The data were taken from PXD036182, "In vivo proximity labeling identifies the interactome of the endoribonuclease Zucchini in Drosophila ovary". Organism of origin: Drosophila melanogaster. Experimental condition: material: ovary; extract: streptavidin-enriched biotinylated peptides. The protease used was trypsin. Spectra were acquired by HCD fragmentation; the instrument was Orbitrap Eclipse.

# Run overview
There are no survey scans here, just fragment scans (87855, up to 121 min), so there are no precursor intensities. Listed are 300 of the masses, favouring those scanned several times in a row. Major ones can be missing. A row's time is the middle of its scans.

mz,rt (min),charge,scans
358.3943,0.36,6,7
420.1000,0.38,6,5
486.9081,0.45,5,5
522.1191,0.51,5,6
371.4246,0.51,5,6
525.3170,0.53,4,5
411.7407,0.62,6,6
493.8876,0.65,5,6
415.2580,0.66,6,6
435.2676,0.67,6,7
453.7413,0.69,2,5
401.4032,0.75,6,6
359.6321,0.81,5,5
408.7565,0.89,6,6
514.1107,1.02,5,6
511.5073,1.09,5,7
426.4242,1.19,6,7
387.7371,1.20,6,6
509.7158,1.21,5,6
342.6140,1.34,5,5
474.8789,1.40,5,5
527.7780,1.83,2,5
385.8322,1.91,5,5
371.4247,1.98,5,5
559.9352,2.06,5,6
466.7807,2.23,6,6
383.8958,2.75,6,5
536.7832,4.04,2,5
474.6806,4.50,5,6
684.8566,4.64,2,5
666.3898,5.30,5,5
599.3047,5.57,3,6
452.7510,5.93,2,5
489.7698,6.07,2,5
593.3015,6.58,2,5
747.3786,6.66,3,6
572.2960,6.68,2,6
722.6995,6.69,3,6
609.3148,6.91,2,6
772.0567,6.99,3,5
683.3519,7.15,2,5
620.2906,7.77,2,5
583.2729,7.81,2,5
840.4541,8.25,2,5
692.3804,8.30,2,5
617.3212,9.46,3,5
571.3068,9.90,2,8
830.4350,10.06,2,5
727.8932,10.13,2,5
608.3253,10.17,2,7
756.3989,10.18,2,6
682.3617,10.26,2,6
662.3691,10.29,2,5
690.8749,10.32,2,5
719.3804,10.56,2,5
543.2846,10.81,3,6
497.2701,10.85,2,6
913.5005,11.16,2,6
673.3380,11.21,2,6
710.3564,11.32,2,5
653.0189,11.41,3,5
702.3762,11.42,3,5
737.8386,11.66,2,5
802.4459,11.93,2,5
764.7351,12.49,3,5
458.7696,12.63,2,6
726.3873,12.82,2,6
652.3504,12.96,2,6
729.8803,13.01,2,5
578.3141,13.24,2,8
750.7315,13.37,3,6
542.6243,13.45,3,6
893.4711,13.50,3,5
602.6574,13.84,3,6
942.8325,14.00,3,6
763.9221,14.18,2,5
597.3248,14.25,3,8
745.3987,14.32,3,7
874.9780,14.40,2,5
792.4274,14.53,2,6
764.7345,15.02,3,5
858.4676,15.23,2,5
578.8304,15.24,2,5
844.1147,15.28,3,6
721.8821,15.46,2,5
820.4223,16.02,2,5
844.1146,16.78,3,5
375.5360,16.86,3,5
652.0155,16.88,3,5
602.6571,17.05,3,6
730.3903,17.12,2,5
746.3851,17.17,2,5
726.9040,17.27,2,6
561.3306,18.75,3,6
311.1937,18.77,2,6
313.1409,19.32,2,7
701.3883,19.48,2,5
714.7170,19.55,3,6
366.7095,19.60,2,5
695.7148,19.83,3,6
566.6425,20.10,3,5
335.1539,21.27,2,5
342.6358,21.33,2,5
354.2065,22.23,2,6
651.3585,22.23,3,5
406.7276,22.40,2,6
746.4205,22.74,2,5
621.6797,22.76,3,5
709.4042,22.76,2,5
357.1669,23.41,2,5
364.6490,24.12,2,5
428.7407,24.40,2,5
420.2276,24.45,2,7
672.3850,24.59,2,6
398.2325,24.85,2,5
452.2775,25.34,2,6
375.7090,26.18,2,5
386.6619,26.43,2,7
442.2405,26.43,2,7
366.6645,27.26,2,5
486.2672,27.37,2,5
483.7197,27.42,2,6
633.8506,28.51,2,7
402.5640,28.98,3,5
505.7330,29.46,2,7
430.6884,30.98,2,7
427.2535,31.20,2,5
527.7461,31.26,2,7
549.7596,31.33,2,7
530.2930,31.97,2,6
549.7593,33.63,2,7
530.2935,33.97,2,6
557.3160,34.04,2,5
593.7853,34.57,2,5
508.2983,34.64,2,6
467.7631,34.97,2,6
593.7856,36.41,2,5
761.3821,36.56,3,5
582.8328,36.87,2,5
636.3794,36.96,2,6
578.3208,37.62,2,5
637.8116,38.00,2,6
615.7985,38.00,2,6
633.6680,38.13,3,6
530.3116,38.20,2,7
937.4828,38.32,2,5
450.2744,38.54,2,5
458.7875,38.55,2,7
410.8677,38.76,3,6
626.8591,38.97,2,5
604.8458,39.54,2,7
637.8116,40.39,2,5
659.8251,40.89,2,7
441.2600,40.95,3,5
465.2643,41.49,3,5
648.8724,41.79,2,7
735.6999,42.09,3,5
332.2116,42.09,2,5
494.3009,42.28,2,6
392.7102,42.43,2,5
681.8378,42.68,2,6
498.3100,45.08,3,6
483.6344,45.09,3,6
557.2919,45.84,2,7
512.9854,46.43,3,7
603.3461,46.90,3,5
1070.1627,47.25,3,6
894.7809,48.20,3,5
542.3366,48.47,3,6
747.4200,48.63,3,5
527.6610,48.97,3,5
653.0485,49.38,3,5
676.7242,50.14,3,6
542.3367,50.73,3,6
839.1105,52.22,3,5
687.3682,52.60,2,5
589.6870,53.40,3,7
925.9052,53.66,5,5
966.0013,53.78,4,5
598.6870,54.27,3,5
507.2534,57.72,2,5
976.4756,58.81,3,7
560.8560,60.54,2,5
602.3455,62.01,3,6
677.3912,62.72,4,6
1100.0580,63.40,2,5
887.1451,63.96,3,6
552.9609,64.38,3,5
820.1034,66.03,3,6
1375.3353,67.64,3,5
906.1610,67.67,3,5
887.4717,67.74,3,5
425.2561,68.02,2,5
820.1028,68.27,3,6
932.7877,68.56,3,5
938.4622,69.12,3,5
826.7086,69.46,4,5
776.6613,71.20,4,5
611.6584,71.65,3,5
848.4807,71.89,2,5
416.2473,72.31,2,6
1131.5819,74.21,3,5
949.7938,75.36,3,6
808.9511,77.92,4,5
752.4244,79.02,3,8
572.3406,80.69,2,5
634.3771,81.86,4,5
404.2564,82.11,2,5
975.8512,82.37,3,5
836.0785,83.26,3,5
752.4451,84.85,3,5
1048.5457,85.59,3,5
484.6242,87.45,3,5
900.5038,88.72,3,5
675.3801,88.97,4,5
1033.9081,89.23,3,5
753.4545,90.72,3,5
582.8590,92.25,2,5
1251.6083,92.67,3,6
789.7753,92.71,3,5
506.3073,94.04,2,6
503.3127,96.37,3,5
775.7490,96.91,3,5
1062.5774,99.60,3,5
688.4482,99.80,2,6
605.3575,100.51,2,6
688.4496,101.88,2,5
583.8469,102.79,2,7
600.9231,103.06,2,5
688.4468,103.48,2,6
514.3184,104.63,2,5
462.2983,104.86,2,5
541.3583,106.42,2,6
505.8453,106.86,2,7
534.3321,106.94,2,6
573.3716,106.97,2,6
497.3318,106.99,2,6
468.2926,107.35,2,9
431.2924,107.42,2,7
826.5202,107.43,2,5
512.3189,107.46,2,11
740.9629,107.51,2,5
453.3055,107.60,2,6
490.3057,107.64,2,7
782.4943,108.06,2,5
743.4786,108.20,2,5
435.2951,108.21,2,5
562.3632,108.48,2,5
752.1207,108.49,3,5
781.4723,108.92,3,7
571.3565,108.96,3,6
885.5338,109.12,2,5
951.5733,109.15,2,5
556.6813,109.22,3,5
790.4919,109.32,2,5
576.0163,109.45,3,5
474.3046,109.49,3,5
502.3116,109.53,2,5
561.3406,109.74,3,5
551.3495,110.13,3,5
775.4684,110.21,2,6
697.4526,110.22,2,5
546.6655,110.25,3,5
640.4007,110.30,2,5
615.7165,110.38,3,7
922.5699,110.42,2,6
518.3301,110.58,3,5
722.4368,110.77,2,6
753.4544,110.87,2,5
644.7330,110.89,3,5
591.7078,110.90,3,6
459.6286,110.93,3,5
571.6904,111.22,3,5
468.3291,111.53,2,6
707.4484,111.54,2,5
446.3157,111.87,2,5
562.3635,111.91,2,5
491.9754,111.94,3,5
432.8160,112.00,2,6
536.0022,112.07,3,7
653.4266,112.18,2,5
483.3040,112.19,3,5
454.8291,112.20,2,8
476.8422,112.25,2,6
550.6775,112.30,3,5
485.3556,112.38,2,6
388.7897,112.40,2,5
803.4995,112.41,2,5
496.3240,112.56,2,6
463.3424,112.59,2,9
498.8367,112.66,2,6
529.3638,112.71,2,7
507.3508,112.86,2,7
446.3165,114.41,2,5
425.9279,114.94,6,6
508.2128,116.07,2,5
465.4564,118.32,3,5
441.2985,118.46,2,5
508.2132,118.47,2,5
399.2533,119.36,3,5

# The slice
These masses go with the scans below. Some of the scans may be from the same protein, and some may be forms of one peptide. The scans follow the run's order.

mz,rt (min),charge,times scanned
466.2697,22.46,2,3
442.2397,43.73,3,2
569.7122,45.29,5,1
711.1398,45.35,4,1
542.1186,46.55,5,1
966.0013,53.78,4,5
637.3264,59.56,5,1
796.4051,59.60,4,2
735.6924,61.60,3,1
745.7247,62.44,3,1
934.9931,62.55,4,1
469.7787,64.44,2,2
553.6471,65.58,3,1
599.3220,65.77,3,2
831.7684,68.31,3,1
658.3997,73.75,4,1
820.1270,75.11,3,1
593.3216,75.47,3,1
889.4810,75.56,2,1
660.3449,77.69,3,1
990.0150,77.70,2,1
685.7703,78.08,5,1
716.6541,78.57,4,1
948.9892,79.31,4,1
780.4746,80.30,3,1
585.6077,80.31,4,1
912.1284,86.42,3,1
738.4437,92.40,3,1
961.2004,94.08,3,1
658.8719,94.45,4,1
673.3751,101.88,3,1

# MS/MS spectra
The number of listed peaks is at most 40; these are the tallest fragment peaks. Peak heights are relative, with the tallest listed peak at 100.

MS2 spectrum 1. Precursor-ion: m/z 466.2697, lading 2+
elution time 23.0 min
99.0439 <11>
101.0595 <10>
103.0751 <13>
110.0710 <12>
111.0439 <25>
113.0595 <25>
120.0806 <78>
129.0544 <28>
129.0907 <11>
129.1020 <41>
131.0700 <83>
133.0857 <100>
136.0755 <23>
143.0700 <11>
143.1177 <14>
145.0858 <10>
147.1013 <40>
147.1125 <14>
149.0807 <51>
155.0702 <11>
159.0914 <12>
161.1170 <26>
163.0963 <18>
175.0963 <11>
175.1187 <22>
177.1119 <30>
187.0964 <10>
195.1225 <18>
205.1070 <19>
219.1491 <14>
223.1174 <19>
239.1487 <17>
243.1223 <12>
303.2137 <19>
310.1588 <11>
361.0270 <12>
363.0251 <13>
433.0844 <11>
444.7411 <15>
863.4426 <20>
Call: KGEEKGRK [0.30]; or anything else [0.70]
Source protein: Chromodomain-helicase-DNA-binding protein Mi-2 homolog (Mi-2, O97159), if the peptide is right
Explained peaks: {"129.10": "y1-H2O", "147.11": "y1", "303.21": "y2"}

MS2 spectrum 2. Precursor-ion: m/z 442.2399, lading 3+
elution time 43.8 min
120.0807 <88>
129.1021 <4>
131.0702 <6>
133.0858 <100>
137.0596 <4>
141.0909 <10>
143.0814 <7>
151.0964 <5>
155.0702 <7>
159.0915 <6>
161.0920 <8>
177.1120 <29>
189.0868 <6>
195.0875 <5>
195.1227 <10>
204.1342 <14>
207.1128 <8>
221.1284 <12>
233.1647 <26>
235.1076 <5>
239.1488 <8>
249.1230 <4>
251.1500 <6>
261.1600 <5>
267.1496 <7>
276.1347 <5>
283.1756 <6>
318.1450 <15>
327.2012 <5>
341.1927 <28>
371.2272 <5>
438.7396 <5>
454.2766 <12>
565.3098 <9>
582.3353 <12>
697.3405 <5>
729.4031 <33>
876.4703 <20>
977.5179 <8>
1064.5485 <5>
Call: IFSTFFQLHGK [0.99]
Source protein: FACT complex subunit Ssrp1 (Ssrp, Q05344)
Explained peaks: {"120.08": "F immonium", "129.10": "y1-H2O", "161.09": "internal ST-CO", "189.09": "internal ST", "195.09": "internal HG", "204.13": "y2", "207.11": "internal FS-CO", "221.13": "internal TF-CO", "233.16": "a2", "235.11": "internal FS", "249.12": "internal TF", "251.15": "internal LH", "261.16": "b2", "276.13": "internal FQ", "341.19": "y3", "438.74": "y7 2+", "454.28": "y4", "565.31": "y5-NH3", "582.34": "y5", "729.40": "y6", "876.47": "y7", "977.52": "y8", "1064.55": "y9"}

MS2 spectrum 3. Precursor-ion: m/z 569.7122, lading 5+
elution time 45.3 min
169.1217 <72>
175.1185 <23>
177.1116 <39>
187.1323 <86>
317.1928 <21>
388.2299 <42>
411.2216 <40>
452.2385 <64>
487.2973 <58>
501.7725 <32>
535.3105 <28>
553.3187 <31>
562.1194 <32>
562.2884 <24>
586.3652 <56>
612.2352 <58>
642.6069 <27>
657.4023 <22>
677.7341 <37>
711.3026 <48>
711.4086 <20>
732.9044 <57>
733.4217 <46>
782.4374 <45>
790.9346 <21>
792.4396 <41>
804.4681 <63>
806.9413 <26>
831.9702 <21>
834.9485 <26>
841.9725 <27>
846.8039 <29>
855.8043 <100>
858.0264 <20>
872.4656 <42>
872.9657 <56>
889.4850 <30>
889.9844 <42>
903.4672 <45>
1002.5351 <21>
Call: NSHGSEVTTSQLQ[Deamidated]ARTLVKAFVVAAAR picked at isotope +2 [0.50]; or NSHGSEVTTSQLQARTLVKAFVVAAAR picked at isotope +3 [0.25]; or NSHGSEVTTSQ[Deamidated]LQARTLVKAFVVAAAR picked at isotope +2 [0.15]
Source protein: Large ribosomal subunit protein mL37 (CG6547-RA, B3DNM7)
Explained peaks, assuming the first: {"175.12": "y1", "317.19": "y3", "388.23": "y4", "487.30": "y5", "586.37": "y6", "612.24": "b6", "677.73": "y19 3+", "711.30": "b7", "711.41": "y20 3+", "804.47": "y8", "858.03": "y16 2+"}

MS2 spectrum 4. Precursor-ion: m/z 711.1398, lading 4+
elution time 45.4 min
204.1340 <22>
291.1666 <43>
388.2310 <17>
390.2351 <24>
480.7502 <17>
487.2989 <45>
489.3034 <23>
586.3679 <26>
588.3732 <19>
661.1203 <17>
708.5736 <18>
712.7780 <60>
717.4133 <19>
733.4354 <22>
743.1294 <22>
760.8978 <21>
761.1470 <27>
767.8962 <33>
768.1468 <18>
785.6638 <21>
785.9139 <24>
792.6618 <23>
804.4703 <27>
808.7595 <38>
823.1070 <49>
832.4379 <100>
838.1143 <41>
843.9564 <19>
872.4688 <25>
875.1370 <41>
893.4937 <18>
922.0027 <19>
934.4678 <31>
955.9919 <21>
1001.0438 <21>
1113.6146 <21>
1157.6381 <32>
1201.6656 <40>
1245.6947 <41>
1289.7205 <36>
Call: NSHGSEVTTSQLQARTLVKAFVVAAAR [0.60]; or anything else [0.40]
Source protein: Large ribosomal subunit protein mL37 (CG6547-RA, B3DNM7), if the peptide is right
Explained peaks: {"388.23": "y4", "487.30": "y5", "586.37": "y6", "733.44": "y7", "804.47": "y8"}

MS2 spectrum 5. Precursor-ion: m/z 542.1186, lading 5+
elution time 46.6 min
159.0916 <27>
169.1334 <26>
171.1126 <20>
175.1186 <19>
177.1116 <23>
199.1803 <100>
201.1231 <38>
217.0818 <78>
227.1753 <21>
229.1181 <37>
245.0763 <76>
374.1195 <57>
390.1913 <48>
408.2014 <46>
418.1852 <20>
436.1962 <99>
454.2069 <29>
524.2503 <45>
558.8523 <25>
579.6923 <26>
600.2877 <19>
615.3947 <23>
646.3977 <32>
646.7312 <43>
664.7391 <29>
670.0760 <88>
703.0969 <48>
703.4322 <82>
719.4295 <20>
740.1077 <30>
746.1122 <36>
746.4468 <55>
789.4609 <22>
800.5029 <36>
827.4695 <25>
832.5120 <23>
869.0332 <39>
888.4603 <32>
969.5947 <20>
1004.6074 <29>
Call: ILDEEVASLHLEKLGVKLTKLTEK [0.90]
Source protein: Adenosylhomocysteinase (Ahcy, Q27580)
Explained peaks: {"199.18": "a2", "227.18": "b2", "374.12": "internal DEE", "558.85": "y10 2+", "579.69": "y15 3+", "600.29": "b5", "615.39": "y11 2+", "646.40": "y17 3+", "646.73": "y17 3+ M+1", "670.08": "y18 3+", "703.10": "y19 3+", "703.43": "y19 3+ M+1", "719.43": "y6", "746.11": "y20 3+", "746.45": "y20 3+ M+1", "800.50": "y14 2+", "827.47": "y22 3+", "832.51": "y7", "869.03": "y15 2+", "1004.61": "y18 2+"}

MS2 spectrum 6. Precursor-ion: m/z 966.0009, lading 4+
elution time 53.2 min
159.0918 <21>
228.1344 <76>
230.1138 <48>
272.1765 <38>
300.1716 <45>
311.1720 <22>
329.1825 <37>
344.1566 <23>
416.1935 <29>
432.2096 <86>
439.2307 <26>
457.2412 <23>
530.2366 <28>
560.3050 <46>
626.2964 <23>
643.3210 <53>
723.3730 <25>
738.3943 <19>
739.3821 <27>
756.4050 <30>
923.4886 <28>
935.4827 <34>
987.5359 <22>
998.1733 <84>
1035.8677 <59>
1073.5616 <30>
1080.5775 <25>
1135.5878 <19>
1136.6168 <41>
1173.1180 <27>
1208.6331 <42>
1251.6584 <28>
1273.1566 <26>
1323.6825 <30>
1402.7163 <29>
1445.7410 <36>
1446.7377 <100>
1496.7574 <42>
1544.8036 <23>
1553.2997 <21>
Call: unassigned

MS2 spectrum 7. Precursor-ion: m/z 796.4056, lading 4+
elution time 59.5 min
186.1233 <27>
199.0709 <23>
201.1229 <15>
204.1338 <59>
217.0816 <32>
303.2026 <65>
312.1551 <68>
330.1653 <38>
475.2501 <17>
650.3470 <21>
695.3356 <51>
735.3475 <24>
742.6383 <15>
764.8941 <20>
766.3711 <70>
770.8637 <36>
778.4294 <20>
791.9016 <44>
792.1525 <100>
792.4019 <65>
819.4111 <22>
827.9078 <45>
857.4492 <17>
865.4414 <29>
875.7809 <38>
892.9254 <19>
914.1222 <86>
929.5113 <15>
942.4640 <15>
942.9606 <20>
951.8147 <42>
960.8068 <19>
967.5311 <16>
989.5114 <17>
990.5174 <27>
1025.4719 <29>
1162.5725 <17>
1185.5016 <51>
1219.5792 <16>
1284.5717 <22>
Call: ESLIDGIKRATDVMIAGKVC[Carbamidomethyl]C[Carbamidomethyl]VAGYGDVGK [0.99]
Source protein: Adenosylhomocysteinase (Ahcy, Q27580)
Explained peaks: {"186.12": "y2-H2O", "199.07": "b2-H2O", "201.12": "internal SL", "204.13": "y2", "217.08": "b2", "303.20": "y3", "312.16": "b3-H2O", "330.17": "b3", "475.25": "y5", "650.35": "b12 2+", "695.34": "y7", "735.35": "y14 2+", "766.37": "y8", "770.86": "y15 2+", "791.90": "parent-H2O 4+", "792.15": "parent-NH3 4+", "792.40": "parent-NH3 4+ M+1", "865.44": "y9", "875.78": "y25 3+", "892.93": "y17 2+", "914.12": "y26 3+", "942.46": "y18 2+", "942.96": "y18 2+ M+1", "951.81": "y27 3+", "960.81": "b27 3+", "989.51": "y28 3+", "1025.47": "y10", "1185.50": "y11", "1284.57": "y12"}

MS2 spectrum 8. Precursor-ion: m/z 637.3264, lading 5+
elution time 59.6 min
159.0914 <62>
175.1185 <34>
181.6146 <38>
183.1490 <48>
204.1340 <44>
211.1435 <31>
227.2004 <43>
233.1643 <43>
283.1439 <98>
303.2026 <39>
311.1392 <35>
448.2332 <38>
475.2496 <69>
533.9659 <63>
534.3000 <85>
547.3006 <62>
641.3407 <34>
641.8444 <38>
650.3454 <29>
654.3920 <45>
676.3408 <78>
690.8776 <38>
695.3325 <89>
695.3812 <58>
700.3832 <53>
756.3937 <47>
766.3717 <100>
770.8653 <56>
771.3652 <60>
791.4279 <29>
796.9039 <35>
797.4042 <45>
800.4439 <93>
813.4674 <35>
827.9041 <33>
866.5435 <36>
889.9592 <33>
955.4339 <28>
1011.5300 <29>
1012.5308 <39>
Same neutral mass as scan 7, at another charge and at about the same time. Shared peaks include that scan's b12 2+, y2, y3, y5, y7, y8 and y15 2+.
Call: ESLIDGIKRATDVMIAGKVC[Carbamidomethyl]C[Carbamidomethyl]VAGYGDVGK [0.60]; or anything else [0.40]
Source protein: Adenosylhomocysteinase (Ahcy, Q27580), if the peptide is right
Explained peaks: {"204.13": "y2", "303.20": "y3", "475.25": "y5", "641.34": "b12-H2O 2+", "641.84": "b12-H2O 2+ M+1", "650.35": "b12 2+", "690.88": "b13-H2O 2+", "695.33": "y7", "756.39": "b14-H2O 2+", "766.37": "y8", "770.87": "y15 2+", "771.37": "y15 2+ M+1"}
Looks chimeric with: GKGLLNAIVINQKFDAWEVC[Carbamidomethyl]LR/4 at m/z 636.85, with y1 175.12, y3 448.23, y4 547.30, b7 654.39, y5 676.34, b9 866.54

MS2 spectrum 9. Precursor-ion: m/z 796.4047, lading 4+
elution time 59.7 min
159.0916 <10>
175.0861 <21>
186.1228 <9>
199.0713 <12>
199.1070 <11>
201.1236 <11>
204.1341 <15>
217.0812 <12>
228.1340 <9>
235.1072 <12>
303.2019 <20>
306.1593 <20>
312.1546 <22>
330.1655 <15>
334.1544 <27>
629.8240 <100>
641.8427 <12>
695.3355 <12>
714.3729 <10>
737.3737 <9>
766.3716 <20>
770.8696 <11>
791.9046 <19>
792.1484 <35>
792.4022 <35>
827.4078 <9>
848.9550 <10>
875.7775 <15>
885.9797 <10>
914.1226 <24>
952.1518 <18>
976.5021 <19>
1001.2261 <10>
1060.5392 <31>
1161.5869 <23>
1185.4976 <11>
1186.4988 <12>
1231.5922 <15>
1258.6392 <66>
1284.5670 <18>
The same precursor as scan 7 and at about the same time. Shared peaks include scan 7's y3, y7, y8, y11, y12, y15 2+, y25 3+ and y26 3+.
Call: ESLIDGIKRATDVMIAGKVC[Carbamidomethyl]C[Carbamidomethyl]VAGYGDVGK [0.90]
Source protein: Adenosylhomocysteinase (Ahcy, Q27580)
Explained peaks: {"186.12": "y2-H2O", "199.07": "b2-H2O", "204.13": "y2", "217.08": "b2", "228.13": "internal VAG", "303.20": "y3", "312.15": "b3-H2O", "330.17": "b3", "695.34": "y7", "766.37": "y8", "770.87": "y15 2+", "791.90": "parent-H2O 4+", "792.15": "parent-NH3 4+", "792.40": "parent-NH3 4+ M+1", "827.41": "y16 2+", "848.96": "b16-NH3 2+", "875.78": "y25 3+", "885.98": "b17 2+", "914.12": "y26 3+", "1185.50": "y11", "1186.50": "y11 M+1", "1284.57": "y12"}

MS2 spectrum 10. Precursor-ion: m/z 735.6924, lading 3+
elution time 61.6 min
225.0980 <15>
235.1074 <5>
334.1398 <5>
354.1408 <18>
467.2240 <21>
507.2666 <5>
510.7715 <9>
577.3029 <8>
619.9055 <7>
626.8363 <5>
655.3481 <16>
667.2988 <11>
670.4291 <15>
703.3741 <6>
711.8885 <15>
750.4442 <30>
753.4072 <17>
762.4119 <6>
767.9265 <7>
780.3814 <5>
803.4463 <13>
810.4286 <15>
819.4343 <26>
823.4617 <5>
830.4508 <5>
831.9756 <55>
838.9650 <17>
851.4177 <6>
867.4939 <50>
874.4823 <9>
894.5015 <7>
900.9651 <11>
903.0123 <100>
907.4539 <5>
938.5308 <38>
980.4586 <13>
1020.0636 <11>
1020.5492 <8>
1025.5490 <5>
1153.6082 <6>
Call: IC[Carbamidomethyl]MLDNHVVMAFAGLTADAR [0.60]; or NELKC[Carbamidomethyl]HPISMGQGQEIHAR [0.05]; or anything else [0.35]
Source protein: Proteasome subunit alpha type-7-1 (Prosalpha4, P22769), if the peptide is right
Explained peaks, assuming the first: {"703.37": "y7", "900.97": "y17 2+", "980.46": "b18 2+"}

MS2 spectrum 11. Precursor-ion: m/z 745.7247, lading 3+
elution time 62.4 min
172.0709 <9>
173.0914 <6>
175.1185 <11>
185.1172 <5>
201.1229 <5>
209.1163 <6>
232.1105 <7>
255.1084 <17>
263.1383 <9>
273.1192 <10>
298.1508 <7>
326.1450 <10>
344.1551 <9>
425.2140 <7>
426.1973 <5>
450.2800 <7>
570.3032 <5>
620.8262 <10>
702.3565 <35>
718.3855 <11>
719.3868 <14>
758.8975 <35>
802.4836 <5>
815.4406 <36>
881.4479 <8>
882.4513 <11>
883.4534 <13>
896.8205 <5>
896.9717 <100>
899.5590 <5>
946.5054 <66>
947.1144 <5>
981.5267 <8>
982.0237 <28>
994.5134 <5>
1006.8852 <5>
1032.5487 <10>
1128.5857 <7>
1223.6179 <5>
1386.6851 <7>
Call: GNTAVYLLYTYTRIC[Carbamidomethyl]SIAR [0.99]
Source protein: Probable arginine--tRNA ligase, cytoplasmic (ArgRS, Q9VXN4)
Explained peaks: {"172.07": "b2", "173.09": "internal TA", "175.12": "y1", "201.12": "internal SI", "255.11": "b3-H2O", "263.14": "internal VY", "273.12": "b3", "326.15": "b4-H2O", "344.16": "b4", "425.21": "b5-H2O", "426.20": "b5-NH3", "570.30": "y9 2+", "620.83": "y10 2+", "702.36": "y11 2+", "719.39": "y6", "758.90": "b13 2+", "815.44": "b14 2+", "896.97": "y14 2+", "946.51": "y15 2+", "982.02": "y16 2+", "1032.55": "y17 2+", "1223.62": "y10-NH3", "1386.69": "y11-NH3"}

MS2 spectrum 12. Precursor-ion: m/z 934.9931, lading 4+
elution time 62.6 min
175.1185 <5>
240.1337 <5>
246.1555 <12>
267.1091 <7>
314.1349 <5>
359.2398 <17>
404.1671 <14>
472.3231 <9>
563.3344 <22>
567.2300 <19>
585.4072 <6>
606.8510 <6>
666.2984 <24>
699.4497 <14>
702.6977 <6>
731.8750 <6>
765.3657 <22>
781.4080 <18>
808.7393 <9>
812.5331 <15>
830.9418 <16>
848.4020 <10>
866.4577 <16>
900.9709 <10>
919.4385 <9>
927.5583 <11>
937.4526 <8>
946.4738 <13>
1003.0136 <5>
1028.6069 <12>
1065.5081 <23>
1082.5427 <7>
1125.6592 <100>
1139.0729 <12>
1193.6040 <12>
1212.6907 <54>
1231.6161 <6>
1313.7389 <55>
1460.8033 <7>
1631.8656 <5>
Call: [Acetyl]-SHHYVVTAQKPTAVVAC[Carbamidomethyl]LTGNFTSPTDLNLIIAR [0.99]
Source protein: DNA damage-binding protein 1 (pic, Q9XYZ5)
Explained peaks: {"175.12": "y1", "246.16": "y2", "267.11": "b2", "314.13": "internal PTD", "359.24": "y3", "404.17": "b3", "472.32": "y4", "563.33": "y10 2+", "567.23": "b4", "585.41": "y5", "606.85": "y11 2+", "666.30": "b5", "699.45": "y6", "702.70": "b19 3+", "731.88": "b13 2+", "765.37": "b6", "781.41": "b14 2+", "808.74": "b22 3+", "812.53": "y7", "830.94": "b15 2+", "848.40": "b7-H2O", "866.46": "b16 2+", "919.44": "b8-H2O", "927.56": "y8", "937.45": "b8", "946.47": "b17 2+", "1003.01": "b18 2+", "1028.61": "y9", "1065.51": "b9", "1125.66": "y10", "1139.07": "b21 2+", "1193.60": "b10", "1212.69": "y11", "1313.74": "y12", "1460.80": "y13", "1631.87": "y15"}

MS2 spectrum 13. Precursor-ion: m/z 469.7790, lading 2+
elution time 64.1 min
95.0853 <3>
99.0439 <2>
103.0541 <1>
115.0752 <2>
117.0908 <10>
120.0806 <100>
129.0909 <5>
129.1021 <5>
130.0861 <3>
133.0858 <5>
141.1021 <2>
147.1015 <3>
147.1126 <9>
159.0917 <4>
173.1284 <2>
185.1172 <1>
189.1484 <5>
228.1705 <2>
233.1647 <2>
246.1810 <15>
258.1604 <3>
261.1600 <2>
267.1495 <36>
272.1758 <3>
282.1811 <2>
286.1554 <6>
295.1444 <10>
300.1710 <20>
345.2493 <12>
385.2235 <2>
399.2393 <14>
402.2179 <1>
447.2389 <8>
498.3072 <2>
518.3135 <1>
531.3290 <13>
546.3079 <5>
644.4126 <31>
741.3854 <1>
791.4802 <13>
Call: FFLWVVK [0.99]
Source protein: Growth factor receptor-bound protein 2 (drk, Q08012)
Explained peaks: {"120.08": "F immonium", "129.10": "y1-H2O", "130.09": "y1-NH3", "147.11": "y1", "159.09": "W immonium", "228.17": "y2-H2O", "233.16": "internal FL-CO", "246.18": "y2", "258.16": "internal WV-CO", "261.16": "internal FL", "267.15": "a2", "272.18": "internal LW-CO", "286.16": "internal WV", "295.14": "b2", "300.17": "internal LW", "345.25": "y3", "385.22": "internal WVV", "399.24": "internal LWV", "447.24": "internal FLW", "498.31": "internal LWVV", "531.33": "y4", "546.31": "internal FLWV", "644.41": "y5", "791.48": "y6"}

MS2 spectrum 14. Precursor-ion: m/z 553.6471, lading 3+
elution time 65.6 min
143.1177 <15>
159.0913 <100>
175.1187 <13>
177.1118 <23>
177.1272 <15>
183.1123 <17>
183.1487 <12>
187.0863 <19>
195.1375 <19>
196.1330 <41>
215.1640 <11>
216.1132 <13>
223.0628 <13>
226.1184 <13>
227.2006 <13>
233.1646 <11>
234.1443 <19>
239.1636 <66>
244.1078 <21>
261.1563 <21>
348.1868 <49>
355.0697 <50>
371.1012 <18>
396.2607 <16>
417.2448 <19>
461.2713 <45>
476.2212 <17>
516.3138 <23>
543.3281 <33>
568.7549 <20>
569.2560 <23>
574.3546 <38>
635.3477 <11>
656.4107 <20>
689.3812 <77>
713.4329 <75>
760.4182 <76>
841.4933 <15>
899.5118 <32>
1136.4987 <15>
Call: KPGIFLGWADLLNSK [0.99]
Source protein: Protein I'm not dead yet (Indy, Q9VVT2)
Explained peaks: {"159.09": "W immonium", "216.11": "internal GW-CO", "234.14": "y2", "244.11": "internal GW", "348.19": "y3", "396.26": "b4", "461.27": "y4", "543.33": "b5", "574.35": "y5", "656.41": "b6", "689.38": "y6", "713.43": "b7", "760.42": "y7", "899.51": "b8"}

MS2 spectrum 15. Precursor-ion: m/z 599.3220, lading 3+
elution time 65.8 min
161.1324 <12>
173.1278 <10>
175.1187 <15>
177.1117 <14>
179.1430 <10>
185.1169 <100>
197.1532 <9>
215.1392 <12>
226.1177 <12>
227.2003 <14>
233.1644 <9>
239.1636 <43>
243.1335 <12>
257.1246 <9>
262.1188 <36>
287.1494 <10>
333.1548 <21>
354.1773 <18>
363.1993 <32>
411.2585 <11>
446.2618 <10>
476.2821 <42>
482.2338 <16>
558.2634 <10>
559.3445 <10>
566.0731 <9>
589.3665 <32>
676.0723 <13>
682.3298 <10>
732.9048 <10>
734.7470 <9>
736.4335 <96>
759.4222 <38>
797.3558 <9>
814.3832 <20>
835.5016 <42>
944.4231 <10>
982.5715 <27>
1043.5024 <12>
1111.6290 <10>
Call: FNAPGAQQFVFLLSTR [0.99]
Source protein: Chromodomain-helicase-DNA-binding protein Mi-2 homolog (Mi-2, O97159)
Explained peaks: {"175.12": "y1", "226.12": "internal APG", "257.12": "internal QQ", "262.12": "b2", "333.15": "b3", "354.18": "internal PGAQ", "363.20": "y3", "476.28": "y4", "482.23": "internal PGAQQ", "558.26": "b6", "589.37": "y5", "736.43": "y6", "797.36": "b8-NH3", "814.38": "b8", "835.50": "y7", "944.42": "b9-NH3", "982.57": "y8", "1043.50": "b10-NH3"}

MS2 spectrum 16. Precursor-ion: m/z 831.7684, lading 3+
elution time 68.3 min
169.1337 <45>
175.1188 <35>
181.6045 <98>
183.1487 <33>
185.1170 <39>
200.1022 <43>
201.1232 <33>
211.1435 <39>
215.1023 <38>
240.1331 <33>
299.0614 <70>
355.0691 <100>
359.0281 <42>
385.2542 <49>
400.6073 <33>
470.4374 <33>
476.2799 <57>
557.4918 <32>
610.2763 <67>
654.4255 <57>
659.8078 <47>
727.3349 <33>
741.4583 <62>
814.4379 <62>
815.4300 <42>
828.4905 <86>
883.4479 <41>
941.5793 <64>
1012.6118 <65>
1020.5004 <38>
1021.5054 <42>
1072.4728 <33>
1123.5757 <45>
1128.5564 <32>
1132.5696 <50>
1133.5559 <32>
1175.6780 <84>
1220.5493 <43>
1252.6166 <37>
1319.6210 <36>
Call: VSNNHVSGYNFVYAISSGVLPLR [0.90]
Source protein: DDB1- and CUL4-associated factor 10 homolog (CG1523, Q9VAT2)
Explained peaks: {"175.12": "y1", "385.25": "y3", "610.28": "b11 2+", "654.43": "y6", "659.81": "b12 2+", "741.46": "y7", "828.49": "y8", "941.58": "y9", "1012.61": "y10", "1072.47": "b10", "1175.68": "y11"}

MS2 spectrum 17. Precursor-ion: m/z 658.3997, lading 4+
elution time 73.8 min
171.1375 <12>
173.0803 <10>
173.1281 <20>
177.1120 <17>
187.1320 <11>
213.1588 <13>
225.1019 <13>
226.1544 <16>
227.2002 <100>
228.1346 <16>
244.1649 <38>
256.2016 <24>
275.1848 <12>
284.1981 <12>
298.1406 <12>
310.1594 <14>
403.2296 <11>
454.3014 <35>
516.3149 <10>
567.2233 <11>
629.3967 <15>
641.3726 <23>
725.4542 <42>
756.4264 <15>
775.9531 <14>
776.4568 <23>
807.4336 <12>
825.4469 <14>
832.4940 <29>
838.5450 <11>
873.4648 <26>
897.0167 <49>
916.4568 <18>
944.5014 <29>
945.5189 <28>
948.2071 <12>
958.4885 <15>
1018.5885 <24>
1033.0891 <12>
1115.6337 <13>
Call: YKKSTAQVVLRYLIEIGTIPLPK [0.90]
Source protein: IP10737p (BcDNA:GH10614, Q4V403)
Explained peaks: {"226.15": "y2-H2O", "244.16": "y2", "284.20": "y5 2+", "403.23": "b3-NH3", "454.30": "y4", "725.45": "y7", "775.95": "b13 2+", "776.46": "b13 2+ M+1", "807.43": "b7", "832.49": "b14 2+", "838.55": "y8", "897.02": "b15 2+"}
Looks chimeric with: NIKTVAEC[Carbamidomethyl]LADELINAAK/3 at m/z 658.35, with b2 228.13, y5 516.31, y6 629.40, b7 756.43, y8 873.46, b8 916.46, y9 944.50

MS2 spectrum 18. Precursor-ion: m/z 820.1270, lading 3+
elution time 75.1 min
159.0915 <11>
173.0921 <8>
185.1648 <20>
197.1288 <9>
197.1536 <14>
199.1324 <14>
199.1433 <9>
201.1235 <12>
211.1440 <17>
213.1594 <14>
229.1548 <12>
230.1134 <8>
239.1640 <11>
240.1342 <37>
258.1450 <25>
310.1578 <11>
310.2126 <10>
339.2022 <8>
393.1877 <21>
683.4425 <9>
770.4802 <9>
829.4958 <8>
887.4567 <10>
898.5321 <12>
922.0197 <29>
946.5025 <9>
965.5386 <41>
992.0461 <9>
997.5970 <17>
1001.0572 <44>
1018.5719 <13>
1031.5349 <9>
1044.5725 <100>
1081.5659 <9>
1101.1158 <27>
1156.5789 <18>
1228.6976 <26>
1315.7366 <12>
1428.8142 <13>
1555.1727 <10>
Call: ASVISASGESIAIFREIQILTPR [0.60]; or anything else [0.40]
Source protein: FACT complex subunit Ssrp1 (Ssrp, Q05344), if the peptide is right
Explained peaks: {"185.16": "internal VI-CO", "201.12": "internal IS", "213.16": "internal VI", "240.13": "b3-H2O", "258.15": "b3", "922.02": "y16 2+", "965.54": "y17 2+", "992.05": "y18-H2O 2+", "1001.06": "y18 2+", "1044.57": "y19 2+", "1101.12": "y20 2+"}

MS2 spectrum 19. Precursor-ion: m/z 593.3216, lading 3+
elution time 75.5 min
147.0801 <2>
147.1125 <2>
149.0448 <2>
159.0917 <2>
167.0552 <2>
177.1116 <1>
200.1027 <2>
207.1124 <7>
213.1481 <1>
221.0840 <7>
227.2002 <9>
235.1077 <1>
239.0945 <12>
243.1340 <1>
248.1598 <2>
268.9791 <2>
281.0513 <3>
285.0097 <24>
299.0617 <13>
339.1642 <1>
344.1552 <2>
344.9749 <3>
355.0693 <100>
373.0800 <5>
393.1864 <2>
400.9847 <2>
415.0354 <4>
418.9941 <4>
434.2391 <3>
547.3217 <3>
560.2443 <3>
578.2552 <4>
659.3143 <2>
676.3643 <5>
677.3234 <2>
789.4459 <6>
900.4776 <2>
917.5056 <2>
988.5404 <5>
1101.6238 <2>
Call: SFTNQVLAQIELWTK [0.99]
Source protein: Adenosylhomocysteinase (Ahcy, Q27580)
Explained peaks: {"147.11": "y1", "159.09": "W immonium", "207.11": "a2", "235.11": "b2", "248.16": "y2", "344.16": "internal TNQ", "434.24": "y3", "547.32": "y4", "560.24": "b5-H2O", "578.26": "b5", "659.31": "b6-H2O", "676.36": "y5", "677.32": "b6", "789.45": "y6", "900.48": "y7-NH3", "917.51": "y7", "988.54": "y8", "1101.62": "y9"}

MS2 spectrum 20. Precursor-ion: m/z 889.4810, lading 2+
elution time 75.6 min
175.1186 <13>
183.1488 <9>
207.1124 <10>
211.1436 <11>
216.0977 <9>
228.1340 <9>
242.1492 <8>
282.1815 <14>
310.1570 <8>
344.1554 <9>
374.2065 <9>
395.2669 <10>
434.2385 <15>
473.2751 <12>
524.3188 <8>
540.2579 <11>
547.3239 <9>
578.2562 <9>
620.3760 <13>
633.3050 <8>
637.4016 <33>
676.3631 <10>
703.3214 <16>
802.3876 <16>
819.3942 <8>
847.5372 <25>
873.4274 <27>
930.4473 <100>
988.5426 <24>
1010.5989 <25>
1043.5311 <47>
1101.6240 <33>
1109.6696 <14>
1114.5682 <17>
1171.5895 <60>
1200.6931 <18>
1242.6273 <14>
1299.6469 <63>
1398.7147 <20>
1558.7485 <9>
Same neutral mass as scan 19, at another charge and at about the same time. Shared peaks include that scan's b5, y3, y4, y5, y8 and y9.
Call: SFTNQVLAQIELWTK [0.85]; or anything else [0.15]
Source protein: Adenosylhomocysteinase (Ahcy, Q27580)
Explained peaks: {"207.11": "a2", "434.24": "y3", "547.32": "y4", "578.26": "b5", "676.36": "y5", "988.54": "y8", "1101.62": "y9", "1200.69": "y10"}

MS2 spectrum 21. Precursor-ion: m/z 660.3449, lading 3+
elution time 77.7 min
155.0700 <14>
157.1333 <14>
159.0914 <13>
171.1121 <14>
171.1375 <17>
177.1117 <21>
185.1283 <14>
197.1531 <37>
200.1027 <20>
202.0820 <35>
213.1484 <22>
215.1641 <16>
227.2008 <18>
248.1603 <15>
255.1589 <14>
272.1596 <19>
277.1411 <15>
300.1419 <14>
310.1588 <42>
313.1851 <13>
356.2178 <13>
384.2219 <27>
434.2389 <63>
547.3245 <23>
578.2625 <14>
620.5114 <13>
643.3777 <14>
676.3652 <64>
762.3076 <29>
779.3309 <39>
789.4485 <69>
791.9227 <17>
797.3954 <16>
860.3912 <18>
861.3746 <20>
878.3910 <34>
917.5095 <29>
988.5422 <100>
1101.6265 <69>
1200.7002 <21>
Relative to scan 20, this peptide measures about 201.07 Da heavier. Shared peaks include scan 20's y3, y4, y5, y8, y9 and y10. Shifted by that mass: that scan's b5 to 779.33 (b7 here).
Call: SNSFTNQVLAQIELWTK [0.99]
Source protein: Adenosylhomocysteinase (Ahcy, Q27580)
Explained peaks: {"157.13": "internal LA-CO", "159.09": "W immonium", "185.13": "internal LA", "200.10": "internal AQ", "202.08": "b2", "248.16": "y2", "313.19": "internal LAQ", "356.22": "internal IEL", "434.24": "y3", "547.32": "y4", "676.37": "y5", "762.31": "b7-NH3", "779.33": "b7", "789.45": "y6", "860.39": "b8-H2O", "861.37": "b8-NH3", "878.39": "b8", "917.51": "y7", "988.54": "y8", "1101.63": "y9", "1200.70": "y10"}

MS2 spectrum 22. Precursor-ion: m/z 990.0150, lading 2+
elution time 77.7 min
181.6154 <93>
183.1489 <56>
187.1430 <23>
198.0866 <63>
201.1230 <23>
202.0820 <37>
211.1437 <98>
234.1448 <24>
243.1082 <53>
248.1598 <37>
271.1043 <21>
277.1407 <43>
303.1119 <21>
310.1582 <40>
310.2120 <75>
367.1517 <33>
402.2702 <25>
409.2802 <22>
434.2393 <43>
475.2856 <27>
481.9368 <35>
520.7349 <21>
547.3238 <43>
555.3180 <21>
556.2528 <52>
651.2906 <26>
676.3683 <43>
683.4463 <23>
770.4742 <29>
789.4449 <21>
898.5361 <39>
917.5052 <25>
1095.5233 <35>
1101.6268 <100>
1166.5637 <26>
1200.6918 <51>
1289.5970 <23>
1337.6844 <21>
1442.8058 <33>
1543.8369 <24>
Same neutral mass as scan 21, in a different charge state and at about the same time. Recurring here: scan 21's y2, y3, y4, y5, y6, y7, y9 and y10.
Call: SNSFTNQVLAQIELWTK [0.99]
Source protein: Adenosylhomocysteinase (Ahcy, Q27580)
Explained peaks: {"202.08": "b2", "248.16": "y2", "271.10": "b3-H2O", "434.24": "y3", "547.32": "y4", "676.37": "y5", "789.44": "y6", "917.51": "y7", "1101.63": "y9", "1200.69": "y10", "1442.81": "y12", "1543.84": "y13"}

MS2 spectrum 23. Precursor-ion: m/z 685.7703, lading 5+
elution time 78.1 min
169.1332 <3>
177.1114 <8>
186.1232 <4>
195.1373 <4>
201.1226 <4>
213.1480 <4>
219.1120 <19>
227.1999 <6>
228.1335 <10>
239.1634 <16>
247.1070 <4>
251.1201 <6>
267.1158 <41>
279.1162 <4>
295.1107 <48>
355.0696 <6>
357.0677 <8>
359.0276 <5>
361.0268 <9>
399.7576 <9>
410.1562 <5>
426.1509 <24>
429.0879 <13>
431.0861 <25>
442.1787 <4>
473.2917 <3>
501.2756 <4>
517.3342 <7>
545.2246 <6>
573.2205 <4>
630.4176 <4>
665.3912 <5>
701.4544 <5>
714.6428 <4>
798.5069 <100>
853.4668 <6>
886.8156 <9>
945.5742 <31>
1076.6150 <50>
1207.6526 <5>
Call: LNVEDPVTLEYITRFIAQLKQKYTQSNGR [0.60]; or anything else [0.40]
Source protein: Proteasome subunit alpha type-7-1 (Prosalpha4, P22769), if the peptide is right
Explained peaks: {"228.13": "b2", "886.82": "y22 3+", "1076.62": "y18 2+"}

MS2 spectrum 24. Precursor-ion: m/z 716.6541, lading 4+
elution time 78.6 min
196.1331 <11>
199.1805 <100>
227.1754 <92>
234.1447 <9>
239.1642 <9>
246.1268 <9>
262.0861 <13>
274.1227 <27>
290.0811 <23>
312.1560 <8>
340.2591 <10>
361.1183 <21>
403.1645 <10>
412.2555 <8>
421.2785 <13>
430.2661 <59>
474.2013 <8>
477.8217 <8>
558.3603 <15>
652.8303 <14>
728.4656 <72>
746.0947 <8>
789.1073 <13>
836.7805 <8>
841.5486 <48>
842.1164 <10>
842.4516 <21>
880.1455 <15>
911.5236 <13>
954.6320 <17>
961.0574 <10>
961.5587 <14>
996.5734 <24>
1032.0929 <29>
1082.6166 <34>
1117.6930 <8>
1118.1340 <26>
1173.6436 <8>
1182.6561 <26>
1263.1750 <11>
Call: ILLC[Carbamidomethyl]EATAAVLRQC[Carbamidomethyl]FYILGLKPVSK [0.99]
Source protein: Probable arginine--tRNA ligase, cytoplasmic (ArgRS, Q9VXN4)
Explained peaks: {"199.18": "a2", "227.18": "b2", "234.14": "y2", "246.13": "internal LC[Carbamidomethyl]-CO", "262.09": "internal C[Carbamidomethyl]E-CO", "274.12": "internal LC[Carbamidomethyl]", "290.08": "internal C[Carbamidomethyl]E", "340.26": "b3", "361.12": "internal C[Carbamidomethyl]EA", "403.16": "internal LC[Carbamidomethyl]E", "412.26": "y4-H2O", "421.28": "y8 2+", "430.27": "y4", "474.20": "internal LC[Carbamidomethyl]EA", "477.82": "y9 2+", "558.36": "y5", "728.47": "y7", "841.55": "y8", "842.12": "y22 3+", "842.45": "y22 3+ M+1", "911.52": "y15 2+", "954.63": "y9", "961.06": "y16 2+", "961.56": "y16 2+ M+1", "996.57": "y17 2+", "1032.09": "y18 2+", "1082.62": "y19 2+", "1117.69": "y10", "1118.13": "y20 2+", "1173.64": "y21-H2O 2+", "1182.66": "y21 2+"}

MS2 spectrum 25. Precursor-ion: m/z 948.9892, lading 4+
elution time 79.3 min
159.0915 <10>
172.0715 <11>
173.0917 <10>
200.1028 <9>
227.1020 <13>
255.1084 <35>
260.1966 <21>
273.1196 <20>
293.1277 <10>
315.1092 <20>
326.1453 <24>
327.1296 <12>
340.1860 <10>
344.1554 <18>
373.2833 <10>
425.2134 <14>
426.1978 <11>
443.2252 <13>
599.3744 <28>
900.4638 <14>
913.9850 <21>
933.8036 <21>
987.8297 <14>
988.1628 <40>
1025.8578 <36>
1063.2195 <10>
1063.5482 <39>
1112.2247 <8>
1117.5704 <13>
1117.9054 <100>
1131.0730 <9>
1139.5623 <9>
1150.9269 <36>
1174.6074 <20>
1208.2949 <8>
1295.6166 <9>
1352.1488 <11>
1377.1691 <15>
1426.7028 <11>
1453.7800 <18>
Compared with scan 11, this peptide measures about 1557.78 Da heavier. The peaks in common include scan 11's b2, b3 and b4.
Call: GNTAVYLLYTYTRIC[Carbamidomethyl]SIARNSGEDFTNLPEILK [0.90]
Source protein: Probable arginine--tRNA ligase, cytoplasmic (ArgRS, Q9VXN4)
Explained peaks: {"172.07": "b2", "255.11": "b3-H2O", "260.20": "y2", "273.12": "b3", "326.15": "b4-H2O", "327.13": "b4-NH3", "340.19": "internal LPE", "344.16": "b4", "373.28": "y3", "425.21": "b5-H2O", "426.20": "b5-NH3", "443.23": "b5", "599.37": "y5", "987.83": "y25 3+", "988.16": "y25 3+ M+1", "1063.22": "y27 3+", "1117.57": "y28 3+"}

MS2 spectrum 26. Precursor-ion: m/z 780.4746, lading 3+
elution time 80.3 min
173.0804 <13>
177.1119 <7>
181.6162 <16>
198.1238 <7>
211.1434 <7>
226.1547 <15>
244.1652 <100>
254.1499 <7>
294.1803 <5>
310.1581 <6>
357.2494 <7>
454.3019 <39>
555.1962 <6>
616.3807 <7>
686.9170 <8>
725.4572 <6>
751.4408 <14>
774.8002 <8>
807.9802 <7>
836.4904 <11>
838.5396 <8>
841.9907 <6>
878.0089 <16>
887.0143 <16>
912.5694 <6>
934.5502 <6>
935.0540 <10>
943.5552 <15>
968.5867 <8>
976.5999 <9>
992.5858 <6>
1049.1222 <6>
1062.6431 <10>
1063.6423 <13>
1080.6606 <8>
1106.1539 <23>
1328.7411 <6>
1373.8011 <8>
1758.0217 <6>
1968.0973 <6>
Compared with scan 17, this peptide measures about 291.17 Da lighter. Recurring here: scan 17's y2, y4, y7 and y8. Shifted by that mass, divided by the ion's charge: scan 17's b14 2+ to 686.92 (b12 2+ here), b15 2+ to 751.44 (b13 2+ here).
Call: KSTAQVVLRYLIEIGTIPLPK [0.99]
Source protein: IP10737p (BcDNA:GH10614, Q4V403)
Explained peaks: {"198.12": "b2-H2O", "211.14": "internal IP", "226.15": "y2-H2O", "244.17": "y2", "357.25": "y3", "454.30": "y4", "686.92": "b12 2+", "725.46": "y7", "751.44": "b13 2+", "774.80": "parent-NH3 3+", "807.98": "b14 2+", "836.49": "b15 2+", "838.54": "y8", "878.01": "b16-H2O 2+", "887.01": "b16 2+", "912.57": "y16 2+", "934.55": "b17-H2O 2+", "935.05": "b17-H2O 2+ M+1", "943.56": "b17 2+", "976.60": "y17 2+", "1062.64": "y19 2+", "1063.64": "y10-NH3", "1080.66": "y10", "1106.15": "y20 2+"}

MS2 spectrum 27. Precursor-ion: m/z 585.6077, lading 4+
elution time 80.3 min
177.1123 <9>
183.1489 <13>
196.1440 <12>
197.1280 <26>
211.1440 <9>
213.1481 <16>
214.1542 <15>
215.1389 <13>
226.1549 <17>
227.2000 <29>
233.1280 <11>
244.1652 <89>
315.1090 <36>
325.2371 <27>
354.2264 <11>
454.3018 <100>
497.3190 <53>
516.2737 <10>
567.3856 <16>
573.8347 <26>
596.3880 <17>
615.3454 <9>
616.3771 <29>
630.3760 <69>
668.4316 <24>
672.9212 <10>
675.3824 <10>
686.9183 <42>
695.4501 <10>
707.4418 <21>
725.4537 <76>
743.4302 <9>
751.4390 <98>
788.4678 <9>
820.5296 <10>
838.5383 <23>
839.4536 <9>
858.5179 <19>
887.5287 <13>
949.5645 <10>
Same neutral mass as scan 26, at another charge and at about the same time. Shared peaks include that scan's b12 2+, b13 2+, y2, y4, y7 and y8.
Call: KSTAQVVLRYLIEIGTIPLPK [0.99]
Source protein: IP10737p (BcDNA:GH10614, Q4V403)
Explained peaks: {"183.15": "internal IP-CO", "197.13": "internal TI-H2O", "211.14": "internal IP", "215.14": "internal TI", "226.15": "y2-H2O", "244.17": "y2", "354.23": "y7-H2O 2+", "454.30": "y4", "516.27": "b5", "567.39": "y5", "573.83": "b10 2+", "615.35": "b6", "630.38": "b11 2+", "668.43": "y6", "686.92": "b12 2+", "707.44": "y7-H2O", "725.45": "y7", "751.44": "b13 2+", "820.53": "y8-H2O", "838.54": "y8", "949.56": "y9-H2O"}

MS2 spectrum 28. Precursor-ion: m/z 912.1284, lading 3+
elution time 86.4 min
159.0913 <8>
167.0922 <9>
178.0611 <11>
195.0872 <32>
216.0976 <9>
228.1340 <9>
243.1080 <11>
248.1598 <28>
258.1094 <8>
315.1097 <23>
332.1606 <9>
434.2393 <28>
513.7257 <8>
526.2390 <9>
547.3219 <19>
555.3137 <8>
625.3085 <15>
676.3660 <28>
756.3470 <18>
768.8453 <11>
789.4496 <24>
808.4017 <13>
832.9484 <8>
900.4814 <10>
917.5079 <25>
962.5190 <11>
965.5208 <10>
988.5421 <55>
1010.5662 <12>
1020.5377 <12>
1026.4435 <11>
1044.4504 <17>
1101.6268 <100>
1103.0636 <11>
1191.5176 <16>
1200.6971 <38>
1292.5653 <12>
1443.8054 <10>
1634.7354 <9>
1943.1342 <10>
Against scan 22, this peptide measures about 755.35 Da heavier. Recurring here: that scan's y2, y3, y4, y5, y6, y7, y9 and y10.
Call: GHPSFVMSNSFTNQVLAQIELWTK [0.99]
Source protein: Adenosylhomocysteinase (Ahcy, Q27580)
Explained peaks: {"159.09": "W immonium", "167.09": "a2", "195.09": "b2", "216.10": "internal TN", "228.13": "internal QV", "243.11": "internal NQ", "248.16": "y2", "332.16": "internal PSF", "434.24": "y3", "513.73": "b10-H2O 2+", "526.24": "b5", "547.32": "y4", "625.31": "b6", "676.37": "y5", "756.35": "b7", "789.45": "y6", "900.48": "y7-NH3", "917.51": "y7", "988.54": "y8", "1026.44": "b10-H2O", "1044.45": "b10", "1101.63": "y9", "1191.52": "b11", "1200.70": "y10", "1292.57": "b12"}

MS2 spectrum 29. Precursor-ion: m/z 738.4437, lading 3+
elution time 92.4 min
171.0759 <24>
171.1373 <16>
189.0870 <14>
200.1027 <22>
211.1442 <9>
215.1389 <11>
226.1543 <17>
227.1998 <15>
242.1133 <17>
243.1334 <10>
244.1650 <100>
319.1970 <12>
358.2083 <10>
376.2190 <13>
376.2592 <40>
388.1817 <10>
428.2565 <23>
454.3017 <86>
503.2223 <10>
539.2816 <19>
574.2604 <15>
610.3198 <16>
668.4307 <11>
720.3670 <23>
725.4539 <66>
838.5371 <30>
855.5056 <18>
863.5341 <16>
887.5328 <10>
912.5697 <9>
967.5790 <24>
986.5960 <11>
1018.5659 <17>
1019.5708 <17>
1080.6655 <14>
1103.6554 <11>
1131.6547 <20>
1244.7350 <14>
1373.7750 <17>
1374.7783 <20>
Call: STAQVVLRYLIEIGTIPLPK picked at isotope +2 [0.99]
Source protein: IP10737p (BcDNA:GH10614, Q4V403)
Explained peaks: {"171.08": "b2-H2O", "189.09": "b2", "200.10": "internal AQ", "211.14": "internal IP", "215.14": "internal TI", "226.15": "y2-H2O", "242.11": "b3-H2O", "243.13": "internal IE", "244.17": "y2", "388.18": "b4", "428.26": "b8 2+", "454.30": "y4", "668.43": "y6", "725.45": "y7", "838.54": "y8", "855.51": "b8", "912.57": "y16 2+", "967.58": "y9", "1018.57": "b9", "1019.57": "b9 M+1", "1080.67": "y10", "1103.66": "a10", "1131.65": "b10", "1244.74": "b11", "1373.78": "b12", "1374.78": "b12 M+1"}

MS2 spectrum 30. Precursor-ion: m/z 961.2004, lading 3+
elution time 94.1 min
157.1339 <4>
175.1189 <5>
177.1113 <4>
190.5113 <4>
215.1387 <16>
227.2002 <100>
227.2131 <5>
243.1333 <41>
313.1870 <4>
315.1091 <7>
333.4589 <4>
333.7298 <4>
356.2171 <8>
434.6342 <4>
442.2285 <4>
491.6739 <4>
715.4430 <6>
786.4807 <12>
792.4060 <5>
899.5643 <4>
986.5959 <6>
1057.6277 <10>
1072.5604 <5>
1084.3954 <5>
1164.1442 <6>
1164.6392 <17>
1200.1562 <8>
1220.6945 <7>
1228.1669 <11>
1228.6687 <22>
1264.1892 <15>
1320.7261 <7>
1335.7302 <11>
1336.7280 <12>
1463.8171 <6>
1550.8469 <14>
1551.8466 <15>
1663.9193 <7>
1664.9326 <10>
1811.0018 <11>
Call: LEIAGAGFVNVFLSKDYASLALSNLLR [0.99]
Source protein: Probable arginine--tRNA ligase, cytoplasmic (ArgRS, Q9VXN4)
Explained peaks: {"175.12": "y1", "215.14": "a2", "243.13": "b2", "313.19": "internal VNV", "356.22": "b3", "715.44": "y6", "786.48": "y7", "899.56": "y8", "986.60": "y9", "1057.63": "y10", "1164.14": "y21 2+", "1164.64": "y21 2+ M+1", "1220.69": "y11", "1228.17": "y23 2+", "1228.67": "y23 2+ M+1", "1335.73": "y12", "1336.73": "y12 M+1", "1463.82": "y13", "1550.85": "y14", "1551.85": "y14 M+1", "1663.92": "y15", "1664.93": "y15 M+1", "1811.00": "y16"}

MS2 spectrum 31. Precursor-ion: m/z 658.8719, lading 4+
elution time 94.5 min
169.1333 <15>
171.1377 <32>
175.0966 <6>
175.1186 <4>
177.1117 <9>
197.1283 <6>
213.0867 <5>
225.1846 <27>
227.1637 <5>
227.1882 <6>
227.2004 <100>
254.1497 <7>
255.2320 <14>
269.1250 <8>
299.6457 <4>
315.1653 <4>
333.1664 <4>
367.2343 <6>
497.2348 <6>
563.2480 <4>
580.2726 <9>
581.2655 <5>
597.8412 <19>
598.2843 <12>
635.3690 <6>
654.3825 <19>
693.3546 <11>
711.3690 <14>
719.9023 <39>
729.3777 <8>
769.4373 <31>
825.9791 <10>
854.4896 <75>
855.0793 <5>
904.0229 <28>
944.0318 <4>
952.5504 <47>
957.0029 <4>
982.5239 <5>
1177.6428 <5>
Call: ETVNATLPVGLVMIFAIQEFKRR [0.90]
Source protein: deoxyribose-phosphate aldolase (Dera, Q7K209)
Explained peaks: {"169.13": "internal PV-CO", "175.12": "y1", "197.13": "internal PV", "213.09": "b2-H2O", "254.15": "internal PVG", "315.17": "internal TVN", "367.23": "internal LPVG", "497.23": "b5-H2O", "597.84": "y9 2+", "598.28": "b6-H2O", "635.37": "y16 3+", "654.38": "y10 2+", "711.37": "b7-H2O", "719.90": "y11 2+", "729.38": "b7", "769.44": "y12 2+", "825.98": "y13 2+", "854.49": "y14 2+", "904.02": "y15 2+", "944.03": "y16-NH3 2+", "952.55": "y16 2+", "982.52": "b10", "1177.64": "b12-NH3"}

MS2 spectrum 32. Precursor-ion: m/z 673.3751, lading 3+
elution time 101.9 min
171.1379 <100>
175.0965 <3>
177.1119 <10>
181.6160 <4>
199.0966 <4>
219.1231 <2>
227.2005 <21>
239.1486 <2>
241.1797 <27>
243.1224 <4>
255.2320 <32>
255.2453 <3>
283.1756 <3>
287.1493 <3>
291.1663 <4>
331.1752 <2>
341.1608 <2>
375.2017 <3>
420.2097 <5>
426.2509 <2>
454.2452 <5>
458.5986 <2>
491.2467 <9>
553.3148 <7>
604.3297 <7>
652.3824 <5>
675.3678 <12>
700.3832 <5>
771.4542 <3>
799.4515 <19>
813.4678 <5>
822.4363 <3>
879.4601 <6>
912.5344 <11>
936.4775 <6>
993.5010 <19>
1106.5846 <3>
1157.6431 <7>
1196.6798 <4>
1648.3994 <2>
Call: VPWGLVFLLGGGFALAEGSK [0.99]
Source protein: Protein I'm not dead yet (Indy, Q9VVT2)
Explained peaks: {"291.17": "y3", "341.16": "internal PWG", "420.21": "y4", "454.25": "internal PWGL", "491.25": "y5", "553.31": "b5", "604.33": "y6", "652.38": "b6", "675.37": "y7", "700.38": "internal PWGLVF", "771.45": "a7", "799.45": "b7", "822.44": "y8", "879.46": "y9", "912.53": "b8", "936.48": "y10", "993.50": "y11", "1106.58": "y12", "1196.68": "b12"}

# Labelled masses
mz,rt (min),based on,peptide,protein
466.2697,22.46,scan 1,KGEEKGRK (only a guess),"Mi-2, if the peptide is right"
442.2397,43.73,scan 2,IFSTFFQLHGK,Ssrp
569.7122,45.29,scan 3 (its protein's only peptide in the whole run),NSHGSEVTTSQLQ[Deamidated]ARTLVKAFVVAAAR picked at isotope +2 (uncertain),Large ribosomal subunit protein mL37 (B3DNM7) (rests on one peptide)
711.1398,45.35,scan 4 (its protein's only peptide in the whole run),NSHGSEVTTSQLQARTLVKAFVVAAAR (uncertain),"Large ribosomal subunit protein mL37 (B3DNM7), if the peptide is right (rests on one peptide)"
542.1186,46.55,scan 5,ILDEEVASLHLEKLGVKLTKLTEK,Ahcy
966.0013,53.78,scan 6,unknown,-
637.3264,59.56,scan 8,ESLIDGIKRATDVMIAGKVC[Carbamidomethyl]C[Carbamidomethyl]VAGYGDVGK (uncertain),"Ahcy, if the peptide is right"
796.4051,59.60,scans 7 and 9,ESLIDGIKRATDVMIAGKVC[Carbamidomethyl]C[Carbamidomethyl]VAGYGDVGK,Ahcy
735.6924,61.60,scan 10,IC[Carbamidomethyl]MLDNHVVMAFAGLTADAR (uncertain),"Prosalpha4, if the peptide is right"
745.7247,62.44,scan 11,GNTAVYLLYTYTRIC[Carbamidomethyl]SIAR,ArgRS
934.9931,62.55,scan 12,[Acetyl]-SHHYVVTAQKPTAVVAC[Carbamidomethyl]LTGNFTSPTDLNLIIAR,pic
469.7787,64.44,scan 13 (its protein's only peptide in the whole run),FFLWVVK,drk (rests on one peptide)
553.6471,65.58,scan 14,KPGIFLGWADLLNSK,Indy
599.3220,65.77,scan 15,FNAPGAQQFVFLLSTR,Mi-2
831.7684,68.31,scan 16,VSNNHVSGYNFVYAISSGVLPLR,CG1523
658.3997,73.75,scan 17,YKKSTAQVVLRYLIEIGTIPLPK,IP10737p (Q4V403)
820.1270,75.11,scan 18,ASVISASGESIAIFREIQILTPR (uncertain),"Ssrp, if the peptide is right"
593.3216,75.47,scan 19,SFTNQVLAQIELWTK,Ahcy
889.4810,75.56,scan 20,SFTNQVLAQIELWTK,Ahcy
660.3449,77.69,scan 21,SNSFTNQVLAQIELWTK,Ahcy
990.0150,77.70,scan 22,SNSFTNQVLAQIELWTK,Ahcy
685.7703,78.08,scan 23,LNVEDPVTLEYITRFIAQLKQKYTQSNGR (uncertain),"Prosalpha4, if the peptide is right"
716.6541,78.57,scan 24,ILLC[Carbamidomethyl]EATAAVLRQC[Carbamidomethyl]FYILGLKPVSK,ArgRS
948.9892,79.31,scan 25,GNTAVYLLYTYTRIC[Carbamidomethyl]SIARNSGEDFTNLPEILK,ArgRS
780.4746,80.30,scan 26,KSTAQVVLRYLIEIGTIPLPK,IP10737p (Q4V403)
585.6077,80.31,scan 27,KSTAQVVLRYLIEIGTIPLPK,IP10737p (Q4V403)
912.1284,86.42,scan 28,GHPSFVMSNSFTNQVLAQIELWTK,Ahcy
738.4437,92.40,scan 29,STAQVVLRYLIEIGTIPLPK picked at isotope +2,IP10737p (Q4V403)
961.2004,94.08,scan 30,LEIAGAGFVNVFLSKDYASLALSNLLR,ArgRS
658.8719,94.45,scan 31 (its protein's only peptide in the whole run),ETVNATLPVGLVMIFAIQEFKRR,Dera (rests on one peptide)
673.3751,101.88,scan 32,VPWGLVFLLGGGFALAEGSK,Indy

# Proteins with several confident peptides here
- Scans 5, 7, 9, 19, 20, 21, 22 and 28: 5 peptides of Adenosylhomocysteinase (Ahcy, Q27580). These scans cover residues 197-226, 352-375 and 389-412 of its 432 residues. Scan 8 may belong here too.
- Scans 11, 24, 25 and 30: 4 peptides of Probable arginine--tRNA ligase, cytoplasmic (ArgRS, Q9VXN4). These scans cover residues 159-185, 534-566 and 640-664 of its 665 residues.
- Scans 14 and 32: 2 peptides of Protein I'm not dead yet (Indy, Q9VVT2). These scans cover residues 354-368 and 421-440 of its 590 residues.
- Scans 17, 26, 27 and 29: 3 peptides of IP10737p (BcDNA:GH10614, Q4V403). These scans cover residues 244-266 of its 319 residues.